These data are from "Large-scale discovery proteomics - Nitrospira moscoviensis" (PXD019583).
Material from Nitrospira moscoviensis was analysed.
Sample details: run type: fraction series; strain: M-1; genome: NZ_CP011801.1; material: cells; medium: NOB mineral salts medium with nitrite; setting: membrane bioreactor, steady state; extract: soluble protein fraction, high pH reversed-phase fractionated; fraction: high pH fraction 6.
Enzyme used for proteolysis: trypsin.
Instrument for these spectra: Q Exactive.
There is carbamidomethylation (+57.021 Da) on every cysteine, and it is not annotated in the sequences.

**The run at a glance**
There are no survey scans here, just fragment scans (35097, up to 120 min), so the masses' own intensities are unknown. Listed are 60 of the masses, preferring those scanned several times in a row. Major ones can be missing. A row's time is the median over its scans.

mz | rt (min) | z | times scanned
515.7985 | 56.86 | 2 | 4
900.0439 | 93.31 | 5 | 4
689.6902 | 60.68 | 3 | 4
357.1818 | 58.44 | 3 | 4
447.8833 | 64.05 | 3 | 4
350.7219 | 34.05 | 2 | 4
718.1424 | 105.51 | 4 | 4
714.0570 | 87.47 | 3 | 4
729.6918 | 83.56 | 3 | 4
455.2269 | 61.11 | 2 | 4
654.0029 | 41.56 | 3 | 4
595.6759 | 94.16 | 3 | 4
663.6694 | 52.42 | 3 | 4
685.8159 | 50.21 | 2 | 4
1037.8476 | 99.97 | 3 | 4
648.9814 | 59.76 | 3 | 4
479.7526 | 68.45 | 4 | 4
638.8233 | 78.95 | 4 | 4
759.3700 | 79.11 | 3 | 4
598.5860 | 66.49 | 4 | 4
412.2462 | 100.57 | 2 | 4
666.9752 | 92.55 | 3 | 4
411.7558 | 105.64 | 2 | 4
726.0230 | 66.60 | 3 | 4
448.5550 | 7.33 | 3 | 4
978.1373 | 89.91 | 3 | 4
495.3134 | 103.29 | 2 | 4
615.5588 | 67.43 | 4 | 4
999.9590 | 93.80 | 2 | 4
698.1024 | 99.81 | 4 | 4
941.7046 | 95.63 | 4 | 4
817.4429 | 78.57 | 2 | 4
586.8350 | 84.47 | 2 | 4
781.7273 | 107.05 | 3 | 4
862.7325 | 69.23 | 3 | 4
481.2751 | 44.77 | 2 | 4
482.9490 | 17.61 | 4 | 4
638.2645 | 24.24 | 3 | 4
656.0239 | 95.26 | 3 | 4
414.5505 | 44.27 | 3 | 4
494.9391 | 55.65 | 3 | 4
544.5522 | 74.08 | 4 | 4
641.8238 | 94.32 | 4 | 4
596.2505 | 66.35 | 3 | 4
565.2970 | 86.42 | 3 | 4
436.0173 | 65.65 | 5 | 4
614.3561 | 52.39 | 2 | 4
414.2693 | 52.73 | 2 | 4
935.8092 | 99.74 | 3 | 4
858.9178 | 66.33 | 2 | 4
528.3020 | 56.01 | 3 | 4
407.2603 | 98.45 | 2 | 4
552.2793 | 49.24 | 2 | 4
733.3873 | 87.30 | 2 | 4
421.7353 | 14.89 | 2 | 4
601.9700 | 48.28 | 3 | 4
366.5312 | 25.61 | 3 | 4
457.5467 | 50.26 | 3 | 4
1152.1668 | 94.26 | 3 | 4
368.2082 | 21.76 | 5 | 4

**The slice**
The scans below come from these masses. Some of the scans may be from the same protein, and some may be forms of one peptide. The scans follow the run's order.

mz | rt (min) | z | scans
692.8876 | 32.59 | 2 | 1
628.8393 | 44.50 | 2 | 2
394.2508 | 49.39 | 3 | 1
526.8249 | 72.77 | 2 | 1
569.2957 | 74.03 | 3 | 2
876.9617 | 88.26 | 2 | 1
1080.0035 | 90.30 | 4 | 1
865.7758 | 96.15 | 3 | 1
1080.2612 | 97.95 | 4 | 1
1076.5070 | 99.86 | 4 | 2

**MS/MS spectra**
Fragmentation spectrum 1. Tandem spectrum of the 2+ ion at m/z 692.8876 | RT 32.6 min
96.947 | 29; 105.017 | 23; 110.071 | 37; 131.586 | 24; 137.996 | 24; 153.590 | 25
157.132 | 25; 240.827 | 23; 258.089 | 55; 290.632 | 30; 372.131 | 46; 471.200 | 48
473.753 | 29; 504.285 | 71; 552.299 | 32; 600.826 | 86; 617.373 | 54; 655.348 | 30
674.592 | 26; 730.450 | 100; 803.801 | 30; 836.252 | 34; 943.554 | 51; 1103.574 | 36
Peptide call: IAPCNVLISNRK
Conf.: 0.99
Explained peaks:
y4: 504.285
y5: 617.373
y6: 730.450
y8: 943.554
y9: 1103.574
y9 2+: 552.299
y10 2+: 600.826
a2: 157.132
internal PC: 258.089
internal PCN: 372.131
internal PCNV: 471.200

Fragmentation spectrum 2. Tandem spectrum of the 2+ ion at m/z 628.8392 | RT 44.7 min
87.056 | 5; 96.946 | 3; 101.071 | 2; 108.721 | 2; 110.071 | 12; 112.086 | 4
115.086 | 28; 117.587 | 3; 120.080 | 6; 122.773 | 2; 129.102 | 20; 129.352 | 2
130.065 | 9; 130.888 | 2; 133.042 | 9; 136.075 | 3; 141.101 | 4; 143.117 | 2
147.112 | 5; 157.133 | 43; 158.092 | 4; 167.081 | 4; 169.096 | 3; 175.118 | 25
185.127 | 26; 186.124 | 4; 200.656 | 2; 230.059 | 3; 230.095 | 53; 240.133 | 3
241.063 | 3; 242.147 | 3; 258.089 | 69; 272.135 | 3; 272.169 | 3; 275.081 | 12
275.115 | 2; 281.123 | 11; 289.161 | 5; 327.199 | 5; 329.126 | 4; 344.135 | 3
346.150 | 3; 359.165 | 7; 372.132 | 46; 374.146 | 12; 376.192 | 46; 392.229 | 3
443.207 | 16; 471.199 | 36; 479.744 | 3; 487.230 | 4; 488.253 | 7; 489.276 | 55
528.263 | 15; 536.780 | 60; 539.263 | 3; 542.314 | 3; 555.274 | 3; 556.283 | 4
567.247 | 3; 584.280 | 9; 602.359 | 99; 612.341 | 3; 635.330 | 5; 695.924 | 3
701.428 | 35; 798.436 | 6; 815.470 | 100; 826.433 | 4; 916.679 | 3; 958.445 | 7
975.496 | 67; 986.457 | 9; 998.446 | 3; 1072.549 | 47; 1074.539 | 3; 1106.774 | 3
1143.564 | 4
Against scan 1, this peptide measures about 128.10 Da lighter. Moved by the same mass: scan 1's y4 to 376.192 (y3 here), y5 to 489.276 (y4 here), y6 to 602.359 (y5 here), y8 to 815.470 (y7 here), y9 to 975.496 (y8 here).
Peptide call: IAPCNVLISNR
Conf.: 0.99
Explained peaks:
y1: 175.118
y2: 289.161
y3: 376.192
y4: 489.276
y5: 602.359
y6: 701.428
y7: 815.470
y8: 975.496
y8 2+: 488.253
y9: 1072.549
y9 2+: 536.780
b2: 185.127
y1-NH3: 158.092
y2-NH3: 272.135
y3-NH3: 359.165
y7-NH3: 798.436
y8-NH3 2+: 479.744
y9-NH3 2+: 528.263
a2: 157.133
internal AP-CO: 141.101
internal AP: 169.096
internal PC-CO: 230.095
internal PC: 258.089
internal CN: 275.081
internal NVL: 327.199
internal APC: 329.126
internal PCN: 372.132
internal CNV: 374.146
internal PCNV: 471.199
internal CNVL: 487.230
internal PCNVL: 584.280
Imm-N: 87.056
Imm-R-NH3: 112.086
Imm-C(cam): 133.042

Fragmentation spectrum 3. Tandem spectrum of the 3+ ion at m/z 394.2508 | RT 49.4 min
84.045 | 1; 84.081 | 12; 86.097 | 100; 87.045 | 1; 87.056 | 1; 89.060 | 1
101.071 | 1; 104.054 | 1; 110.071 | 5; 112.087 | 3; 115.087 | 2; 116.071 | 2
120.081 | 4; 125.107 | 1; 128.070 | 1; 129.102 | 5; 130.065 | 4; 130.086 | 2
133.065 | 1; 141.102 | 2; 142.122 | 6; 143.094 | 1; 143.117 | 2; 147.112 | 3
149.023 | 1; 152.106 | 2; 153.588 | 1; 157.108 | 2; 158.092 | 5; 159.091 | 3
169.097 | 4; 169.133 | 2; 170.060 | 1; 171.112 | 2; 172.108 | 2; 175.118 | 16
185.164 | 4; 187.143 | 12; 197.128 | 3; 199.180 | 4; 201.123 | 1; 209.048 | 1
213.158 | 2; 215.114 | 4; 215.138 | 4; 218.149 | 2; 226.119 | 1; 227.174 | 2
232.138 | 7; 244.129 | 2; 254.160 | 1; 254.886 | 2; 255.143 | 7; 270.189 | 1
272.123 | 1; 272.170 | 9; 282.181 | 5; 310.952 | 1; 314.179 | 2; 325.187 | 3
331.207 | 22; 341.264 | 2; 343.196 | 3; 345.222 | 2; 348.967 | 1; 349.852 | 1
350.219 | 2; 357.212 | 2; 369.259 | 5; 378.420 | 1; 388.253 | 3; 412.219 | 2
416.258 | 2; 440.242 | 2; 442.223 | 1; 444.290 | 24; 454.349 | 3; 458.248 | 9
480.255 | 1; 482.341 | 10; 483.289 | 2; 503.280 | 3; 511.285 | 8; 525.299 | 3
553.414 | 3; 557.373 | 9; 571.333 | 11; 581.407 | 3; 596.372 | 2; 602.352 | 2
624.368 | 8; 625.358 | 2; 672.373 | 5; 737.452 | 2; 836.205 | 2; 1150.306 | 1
Peptide call: KDVPALLIVGR
Conf.: 0.99
Explained peaks:
y1: 175.118
y2: 232.138
y3: 331.207
y4: 444.290
y5: 557.373
b2: 244.129
b3: 343.196
b5: 511.285
b6: 624.368
b7: 737.452
y1-H2O: 157.108
y1-NH3: 158.092
y2-NH3: 215.114
y3-NH3: 314.179
b2-H2O: 226.119
b3-H2O: 325.187
a5: 483.289
a6: 596.372
internal PA-CO: 141.102
internal PA: 169.097
internal VP-CO: 169.133
internal IV-CO: 185.164
internal VP: 197.128
internal LL-CO: 199.180
internal IV: 213.158
internal LL: 227.174
internal PAL: 282.181
Imm-K-NH3: 84.081
Imm-L/I: 86.097
Imm-R-NH3: 112.087
Probably co-isolated: RLVLVVDGLAK (3+), giving y1 147.112, y2 218.149, b2 270.189, b3 369.259, y4 388.253, b4 482.341, y5 503.280, b5 581.407, y6 602.352

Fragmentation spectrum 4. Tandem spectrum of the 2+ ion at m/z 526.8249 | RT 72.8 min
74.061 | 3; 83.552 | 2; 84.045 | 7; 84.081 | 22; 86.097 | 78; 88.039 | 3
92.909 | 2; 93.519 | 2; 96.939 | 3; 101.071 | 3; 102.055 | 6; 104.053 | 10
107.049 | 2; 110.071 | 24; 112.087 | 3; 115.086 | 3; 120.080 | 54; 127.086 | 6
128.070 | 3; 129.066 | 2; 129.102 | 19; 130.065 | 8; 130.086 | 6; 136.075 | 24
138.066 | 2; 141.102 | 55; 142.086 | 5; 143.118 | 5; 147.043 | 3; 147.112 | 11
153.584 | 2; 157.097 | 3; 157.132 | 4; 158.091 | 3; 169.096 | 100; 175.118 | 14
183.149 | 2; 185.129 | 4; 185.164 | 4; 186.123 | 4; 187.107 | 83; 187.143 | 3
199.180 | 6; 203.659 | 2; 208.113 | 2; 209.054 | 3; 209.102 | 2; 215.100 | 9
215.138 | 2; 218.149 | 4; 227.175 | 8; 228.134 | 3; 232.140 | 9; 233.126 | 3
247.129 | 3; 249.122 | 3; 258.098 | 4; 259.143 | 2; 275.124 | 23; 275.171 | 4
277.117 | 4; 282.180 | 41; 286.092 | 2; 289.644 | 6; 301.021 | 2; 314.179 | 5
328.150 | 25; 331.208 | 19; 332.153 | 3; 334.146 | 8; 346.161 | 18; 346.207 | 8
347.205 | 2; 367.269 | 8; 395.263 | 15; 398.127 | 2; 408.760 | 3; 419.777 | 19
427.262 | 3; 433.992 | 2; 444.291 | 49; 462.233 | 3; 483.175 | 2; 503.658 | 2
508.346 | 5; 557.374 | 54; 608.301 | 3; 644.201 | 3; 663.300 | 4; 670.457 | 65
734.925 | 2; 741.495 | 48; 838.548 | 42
Against scan 3, the neutral mass is about 128.10 Da lighter. The peaks in common include scan 3's y1, y2, y3, y4 and y5. Shifted by that mass: that scan's b3 to 215.100 (b2 here).
Peptide call: DVPALLIVGR
Conf.: 0.99
Explained peaks:
y1: 175.118
y2: 232.140
y3: 331.208
y4: 444.291
y5: 557.374
y6: 670.457
y7: 741.495
y8: 838.548
y8 2+: 419.777
b2: 215.100
y1-NH3: 158.091
y3-NH3: 314.179
y4-NH3: 427.262
a1: 88.039
a2: 187.107
internal VG-CO: 129.102
internal PA-CO: 141.102
internal VG: 157.097
internal AL-CO: 157.132
internal PA: 169.096
internal AL: 185.129
internal LL-CO: 199.180
internal LL: 227.175
internal PAL: 282.180
internal PALL: 395.263
internal PALLI: 508.346
Imm-L/I: 86.097
Imm-R-NH3: 112.087

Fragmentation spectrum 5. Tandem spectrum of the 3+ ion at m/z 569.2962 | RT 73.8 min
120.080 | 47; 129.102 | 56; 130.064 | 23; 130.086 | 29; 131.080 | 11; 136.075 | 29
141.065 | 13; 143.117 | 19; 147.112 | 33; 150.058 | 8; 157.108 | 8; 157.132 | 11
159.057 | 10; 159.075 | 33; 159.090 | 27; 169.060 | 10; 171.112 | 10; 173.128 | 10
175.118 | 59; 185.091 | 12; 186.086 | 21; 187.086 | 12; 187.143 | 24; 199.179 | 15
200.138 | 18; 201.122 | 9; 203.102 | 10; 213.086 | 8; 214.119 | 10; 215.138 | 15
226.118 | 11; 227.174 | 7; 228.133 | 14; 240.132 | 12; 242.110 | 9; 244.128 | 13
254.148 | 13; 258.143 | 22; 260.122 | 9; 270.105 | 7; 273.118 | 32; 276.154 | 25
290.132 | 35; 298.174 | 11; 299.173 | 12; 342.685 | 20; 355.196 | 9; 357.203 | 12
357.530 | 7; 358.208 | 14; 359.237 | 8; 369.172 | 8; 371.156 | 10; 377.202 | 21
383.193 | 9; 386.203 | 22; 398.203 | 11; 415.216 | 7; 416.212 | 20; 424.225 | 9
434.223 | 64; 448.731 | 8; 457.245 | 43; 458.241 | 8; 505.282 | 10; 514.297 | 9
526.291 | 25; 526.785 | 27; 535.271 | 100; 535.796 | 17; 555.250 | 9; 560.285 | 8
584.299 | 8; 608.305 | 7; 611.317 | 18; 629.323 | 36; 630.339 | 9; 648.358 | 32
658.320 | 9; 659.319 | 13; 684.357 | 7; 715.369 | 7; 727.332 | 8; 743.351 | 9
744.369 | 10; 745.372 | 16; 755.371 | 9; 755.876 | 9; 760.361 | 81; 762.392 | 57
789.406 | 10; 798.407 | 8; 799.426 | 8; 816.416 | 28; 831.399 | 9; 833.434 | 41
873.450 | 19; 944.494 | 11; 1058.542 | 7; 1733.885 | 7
Peptide call: TGNLKDMIANLTGTEK
Conf.: 0.99
Explained peaks:
y1: 147.112
y2: 276.154
y3: 377.202
y4: 434.223
y5: 535.271
y6: 648.358
y7: 762.392
y8: 833.434
b2: 159.075
b3: 273.118
b4: 386.203
b5: 514.297
b6: 629.323
b7: 760.361
b8: 873.450
b9: 944.494
y1-H2O: 129.102
y1-NH3: 130.086
y2-H2O: 258.143
y4-H2O: 416.212
y6-H2O: 630.339
y7-NH3: 745.372
y8-NH3: 816.416
b2-H2O: 141.065
b4-NH3: 369.172
b6-H2O: 611.317
a2: 131.080
a4: 358.208
internal AN: 186.086
internal LT-CO: 187.143
internal NL-CO: 200.138
internal LT: 215.138
internal NL: 228.133
internal KD: 244.128
internal TGT: 260.122

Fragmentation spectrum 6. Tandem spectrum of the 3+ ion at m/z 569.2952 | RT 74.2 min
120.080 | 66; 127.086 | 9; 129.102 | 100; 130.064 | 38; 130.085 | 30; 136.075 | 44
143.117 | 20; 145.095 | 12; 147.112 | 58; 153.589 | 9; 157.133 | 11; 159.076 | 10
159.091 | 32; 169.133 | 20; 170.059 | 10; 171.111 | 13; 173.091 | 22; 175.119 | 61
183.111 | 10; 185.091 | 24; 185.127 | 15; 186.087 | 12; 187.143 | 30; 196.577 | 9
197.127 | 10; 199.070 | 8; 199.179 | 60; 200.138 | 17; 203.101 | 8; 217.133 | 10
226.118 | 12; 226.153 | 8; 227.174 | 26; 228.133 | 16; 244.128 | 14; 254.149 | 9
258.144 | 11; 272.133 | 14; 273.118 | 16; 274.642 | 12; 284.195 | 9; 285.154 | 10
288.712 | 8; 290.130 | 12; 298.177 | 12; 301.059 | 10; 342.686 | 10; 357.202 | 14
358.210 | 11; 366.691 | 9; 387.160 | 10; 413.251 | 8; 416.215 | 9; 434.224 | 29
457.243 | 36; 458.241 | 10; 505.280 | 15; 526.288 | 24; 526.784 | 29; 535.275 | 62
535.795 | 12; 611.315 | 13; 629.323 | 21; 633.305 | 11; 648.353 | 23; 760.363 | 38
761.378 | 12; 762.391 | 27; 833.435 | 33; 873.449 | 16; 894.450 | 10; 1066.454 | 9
Same precursor as scan 5 and at about the same time. Recurring here: that scan's b7, b8, y1, y4, y5, y6, y7 and y8.
Peptide call: TGNLKDMIANLTGTEK
Conf.: 0.99
Explained peaks:
y1: 147.112
y4: 434.224
y5: 535.275
y6: 648.353
y7: 762.391
y8: 833.435
b2: 159.076
b3: 273.118
b6: 629.323
b7: 760.363
b8: 873.449
y1-H2O: 129.102
y1-NH3: 130.085
y2-H2O: 258.144
y4-H2O: 416.215
b6-H2O: 611.315
internal GNL: 285.154
internal GNLK: 413.251

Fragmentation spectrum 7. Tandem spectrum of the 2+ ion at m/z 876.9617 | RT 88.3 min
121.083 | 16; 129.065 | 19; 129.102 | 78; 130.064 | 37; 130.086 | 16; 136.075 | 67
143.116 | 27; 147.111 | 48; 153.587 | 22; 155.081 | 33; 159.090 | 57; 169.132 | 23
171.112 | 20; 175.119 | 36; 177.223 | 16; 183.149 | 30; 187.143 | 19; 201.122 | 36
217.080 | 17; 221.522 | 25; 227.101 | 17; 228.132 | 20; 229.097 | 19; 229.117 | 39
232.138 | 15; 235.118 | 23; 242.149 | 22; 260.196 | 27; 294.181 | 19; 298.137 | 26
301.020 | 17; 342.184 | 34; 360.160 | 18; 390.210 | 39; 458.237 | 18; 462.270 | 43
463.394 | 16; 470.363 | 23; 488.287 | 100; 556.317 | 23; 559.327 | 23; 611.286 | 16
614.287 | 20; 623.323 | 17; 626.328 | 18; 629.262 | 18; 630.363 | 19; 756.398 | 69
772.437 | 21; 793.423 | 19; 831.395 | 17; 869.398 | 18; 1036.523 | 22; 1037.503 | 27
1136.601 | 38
Peptide call: LGMTTITLEYAAPMIK
Conf.: 0.99
Explained peaks:
y1: 147.111
y2: 260.196
y4: 488.287
y5: 559.327
y6: 630.363
y7: 793.423
y10: 1136.601
b2: 171.112
y1-H2O: 129.102
y1-NH3: 130.086
a2: 143.116
internal PMI: 342.184
Imm-Y: 136.075

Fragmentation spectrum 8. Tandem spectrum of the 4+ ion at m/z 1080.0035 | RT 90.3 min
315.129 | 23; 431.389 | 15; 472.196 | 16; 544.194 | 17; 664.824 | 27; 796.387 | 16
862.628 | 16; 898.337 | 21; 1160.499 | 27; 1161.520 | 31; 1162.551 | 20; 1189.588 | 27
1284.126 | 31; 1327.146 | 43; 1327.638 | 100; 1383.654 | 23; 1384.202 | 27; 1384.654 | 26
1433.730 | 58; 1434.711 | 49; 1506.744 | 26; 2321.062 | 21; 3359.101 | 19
Peptide call: MQADDAVAQDLM(ox)GSTLSGMMTQ(deam)VVEEKPKPSGTTQAYLDR
Conf.: 0.20
Not ruled out: M(ox)QADDAVAQDLMGSTLSGMMTQ(deam)VVEEKPKPSGTTQAYLDR (confidence 0.20); M(ox)QADDAVAQDLMGSTLSGMMTQVVEEKPKPSGTTQ(deam)AYLDR (confidence 0.05); M(ox)QADDAVAQDLMGSTLSGMMTQVVEEKPKPSGTTQAYLDR with an M+1 precursor (confidence 0.05)
Explained peaks for the first candidate:
y13: 1433.730
y23 2+: 1284.126
y24 2+: 1327.638
y25 2+: 1384.202
y26 2+: 1434.711
y28 2+: 1506.744
internal QAD: 315.129

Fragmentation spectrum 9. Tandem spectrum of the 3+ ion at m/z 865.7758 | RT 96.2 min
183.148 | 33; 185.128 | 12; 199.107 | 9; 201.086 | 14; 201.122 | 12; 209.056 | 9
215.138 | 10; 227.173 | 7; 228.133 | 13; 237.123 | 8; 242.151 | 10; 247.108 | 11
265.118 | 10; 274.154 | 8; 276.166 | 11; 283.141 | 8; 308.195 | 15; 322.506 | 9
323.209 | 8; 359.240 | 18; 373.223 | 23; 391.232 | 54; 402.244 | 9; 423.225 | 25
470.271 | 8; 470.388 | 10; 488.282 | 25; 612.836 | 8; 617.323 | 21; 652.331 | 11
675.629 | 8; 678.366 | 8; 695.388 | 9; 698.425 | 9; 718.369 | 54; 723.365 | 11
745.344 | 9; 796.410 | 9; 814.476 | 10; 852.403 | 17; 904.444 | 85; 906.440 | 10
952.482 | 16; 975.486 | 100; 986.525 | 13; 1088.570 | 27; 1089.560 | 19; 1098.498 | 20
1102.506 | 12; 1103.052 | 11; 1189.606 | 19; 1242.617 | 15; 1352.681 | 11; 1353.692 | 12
Peptide call: KYVPPIDTQAEYTIAWTEEALR with an M+1 precursor
Conf.: 0.99
Explained peaks:
y3: 359.240
y5: 617.323
y6: 718.369
y7: 904.444
y8: 975.486
y9: 1088.570
y10: 1189.606
y11: 1352.681
b3: 391.232
b4: 488.282
b6: 698.425
b11: 1242.617
b2-H2O: 274.154
b3-H2O: 373.223
b4-H2O: 470.271
b7-NH3: 796.410
internal IA: 185.128
internal AE: 201.086
internal TI: 215.138
internal YT-CO: 237.123
internal YT-H2O: 247.108
internal YT: 265.118
internal PPI: 308.195
internal PPIDTQ: 652.331
y11 13C: 1353.692

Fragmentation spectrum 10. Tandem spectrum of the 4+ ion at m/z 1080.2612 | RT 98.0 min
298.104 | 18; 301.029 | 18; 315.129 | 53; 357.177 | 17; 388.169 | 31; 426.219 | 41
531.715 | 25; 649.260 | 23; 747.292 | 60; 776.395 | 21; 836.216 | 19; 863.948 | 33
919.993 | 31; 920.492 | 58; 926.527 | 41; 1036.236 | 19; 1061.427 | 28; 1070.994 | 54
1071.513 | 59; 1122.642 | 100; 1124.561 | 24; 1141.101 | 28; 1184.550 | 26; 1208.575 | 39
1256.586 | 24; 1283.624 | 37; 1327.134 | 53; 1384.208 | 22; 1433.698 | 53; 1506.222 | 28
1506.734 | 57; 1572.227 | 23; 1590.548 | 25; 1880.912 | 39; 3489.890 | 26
Peptide call: M(ox)QADDAVAQDLMGSTLSGMMTQVVEEKPKPSGTTQAYLDR with an M+2 precursor
Conf.: 0.60
Explained peaks:
y11: 1208.575
y13: 1433.698
y23 2+: 1283.624
y24 2+: 1327.134
y28 2+: 1506.222
b7: 747.292
b10: 1061.427
b34 3+: 1184.550
internal QAD: 315.129
y28 2+ 13C: 1506.734

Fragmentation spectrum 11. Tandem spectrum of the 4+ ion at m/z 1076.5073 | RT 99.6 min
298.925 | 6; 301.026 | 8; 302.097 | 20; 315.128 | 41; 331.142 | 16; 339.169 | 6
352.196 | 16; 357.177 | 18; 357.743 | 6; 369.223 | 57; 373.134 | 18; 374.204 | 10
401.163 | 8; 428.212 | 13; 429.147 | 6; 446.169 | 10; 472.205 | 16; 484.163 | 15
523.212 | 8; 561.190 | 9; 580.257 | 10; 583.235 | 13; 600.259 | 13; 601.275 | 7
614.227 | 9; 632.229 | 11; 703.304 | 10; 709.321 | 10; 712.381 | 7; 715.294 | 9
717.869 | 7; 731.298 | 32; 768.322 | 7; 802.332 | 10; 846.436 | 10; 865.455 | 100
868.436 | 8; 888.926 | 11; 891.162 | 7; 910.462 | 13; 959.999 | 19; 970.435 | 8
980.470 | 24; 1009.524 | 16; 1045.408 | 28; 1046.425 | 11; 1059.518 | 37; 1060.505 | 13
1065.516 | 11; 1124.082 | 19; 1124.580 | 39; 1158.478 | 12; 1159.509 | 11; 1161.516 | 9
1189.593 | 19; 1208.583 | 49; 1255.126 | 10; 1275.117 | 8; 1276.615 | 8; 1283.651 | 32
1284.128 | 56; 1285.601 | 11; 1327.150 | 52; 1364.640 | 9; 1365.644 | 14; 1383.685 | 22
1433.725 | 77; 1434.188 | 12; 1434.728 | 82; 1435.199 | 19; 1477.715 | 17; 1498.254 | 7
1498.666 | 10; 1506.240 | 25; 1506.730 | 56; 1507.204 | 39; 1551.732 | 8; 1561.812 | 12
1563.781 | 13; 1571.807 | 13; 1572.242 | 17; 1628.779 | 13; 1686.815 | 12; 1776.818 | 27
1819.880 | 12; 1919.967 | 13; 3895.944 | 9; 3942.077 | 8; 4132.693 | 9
Peptide call: MQADDAVAQDLMGSTLSGMMTQVVEEKPKPSGTTQAYLDR with an M+3 precursor
Conf.: 0.98
Explained peaks:
y11: 1208.583
y13: 1433.725
y14: 1561.812
y16: 1819.880
y16 2+: 910.462
y17 2+: 959.999
y18 2+: 1009.524
y20 2+: 1124.082
y21 2+: 1189.593
y22 2+: 1255.126
y23 2+: 1283.651
y24 2+: 1327.150
y25 2+: 1383.685
y26 2+: 1434.188
y27 2+: 1477.715
y28 2+: 1506.240
y36 3+: 1285.601
b3: 331.142
b4: 446.169
b5: 561.190
b6: 632.229
b7: 731.298
b8: 802.332
b10: 1045.408
y23-NH3 2+: 1275.117
y33-NH3 2+: 1776.818
b4-NH3: 429.147
b6-H2O: 614.227
a7: 703.304
internal ADD: 302.097
internal QAD: 315.128
internal QDL: 357.177
internal ADDA: 373.134
internal DDAV: 401.163
internal AQDL: 428.212
y20 2+ 13C: 1124.580
y13 13C: 1434.728
y28 2+ 13C: 1506.730

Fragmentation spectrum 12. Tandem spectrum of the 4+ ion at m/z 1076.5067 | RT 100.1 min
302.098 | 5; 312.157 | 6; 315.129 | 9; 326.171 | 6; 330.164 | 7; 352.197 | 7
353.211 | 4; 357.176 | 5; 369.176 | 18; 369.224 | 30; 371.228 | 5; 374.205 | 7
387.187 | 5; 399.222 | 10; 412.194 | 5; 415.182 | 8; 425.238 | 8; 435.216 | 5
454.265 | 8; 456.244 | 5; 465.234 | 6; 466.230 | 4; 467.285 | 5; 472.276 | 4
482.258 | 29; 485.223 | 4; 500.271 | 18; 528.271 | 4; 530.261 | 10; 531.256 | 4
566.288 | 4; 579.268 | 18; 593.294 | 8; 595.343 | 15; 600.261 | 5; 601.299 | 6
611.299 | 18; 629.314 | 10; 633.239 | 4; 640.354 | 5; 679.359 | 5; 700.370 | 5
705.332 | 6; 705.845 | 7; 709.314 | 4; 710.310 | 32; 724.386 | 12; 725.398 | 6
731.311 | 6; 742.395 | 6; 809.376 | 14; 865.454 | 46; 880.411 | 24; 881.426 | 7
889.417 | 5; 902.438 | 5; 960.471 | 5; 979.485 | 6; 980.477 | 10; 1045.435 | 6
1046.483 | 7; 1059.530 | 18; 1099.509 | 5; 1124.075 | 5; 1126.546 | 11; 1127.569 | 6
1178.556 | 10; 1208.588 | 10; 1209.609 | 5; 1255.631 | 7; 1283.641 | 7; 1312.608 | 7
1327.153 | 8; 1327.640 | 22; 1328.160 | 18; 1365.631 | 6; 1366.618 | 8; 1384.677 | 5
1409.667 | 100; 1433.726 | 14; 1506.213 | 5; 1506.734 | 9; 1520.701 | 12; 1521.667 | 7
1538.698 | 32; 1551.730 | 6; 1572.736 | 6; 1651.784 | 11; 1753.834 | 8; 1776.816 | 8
Peptide call: MQADDAVAQDLMGSTLSGMMTQVVEEKPKPSGTTQAYLDR with an M+3 precursor
Conf.: 0.55
Explained peaks:
y4: 566.288
y11: 1208.588
y13: 1433.726
y20 2+: 1124.075
y23 2+: 1283.641
y24 2+: 1327.153
b7: 731.311
b10: 1045.435

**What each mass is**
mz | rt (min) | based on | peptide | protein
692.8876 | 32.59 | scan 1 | IAPCNVLISNRK | Putative Universal stress protein UspA (Modular protein) (A0A0K2G7V8)
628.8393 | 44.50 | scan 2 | IAPCNVLISNR | Putative Universal stress protein UspA (Modular protein) (A0A0K2G7V8)
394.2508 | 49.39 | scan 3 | KDVPALLIVGR | Putative Universal stress protein UspA (Modular protein) (A0A0K2G7V8)
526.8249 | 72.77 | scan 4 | DVPALLIVGR | Putative Universal stress protein UspA (Modular protein) (A0A0K2G7V8)
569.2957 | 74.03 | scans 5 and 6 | TGNLKDMIANLTGTEK | Putative Universal stress protein UspA (Modular protein) (A0A0K2G7V8)
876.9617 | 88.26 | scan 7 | LGMTTITLEYAAPMIK | Putative Universal stress protein UspA (Modular protein) (A0A0K2G7V8)
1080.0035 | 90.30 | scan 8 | MQADDAVAQDLM(ox)GSTLSGMMTQ(deam)VVEEKPKPSGTTQAYLDR (only a guess) | Putative Universal stress protein UspA (Modular protein) (A0A0K2G7V8), if the peptide is right
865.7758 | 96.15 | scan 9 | KYVPPIDTQAEYTIAWTEEALR with an M+1 precursor | Putative Universal stress protein UspA (Modular protein) (A0A0K2G7V8)
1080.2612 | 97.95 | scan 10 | M(ox)QADDAVAQDLMGSTLSGMMTQVVEEKPKPSGTTQAYLDR with an M+2 precursor (uncertain) | Putative Universal stress protein UspA (Modular protein) (A0A0K2G7V8), if the peptide is right
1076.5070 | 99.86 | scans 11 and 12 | MQADDAVAQDLMGSTLSGMMTQVVEEKPKPSGTTQAYLDR with an M+3 precursor | Putative Universal stress protein UspA (Modular protein) (A0A0K2G7V8)

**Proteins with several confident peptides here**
- Scans 1, 2, 3, 4, 5, 6, 7, 9 and 11: 8 peptides of Putative Universal stress protein UspA (Modular protein) (NITMOv2_0498, A0A0K2G7V8). These scans cover residues 288-298, 319-351, 418-457, 552-567 and 684-699 of its 701 residues. Scans 8, 10 and 12 may belong here too.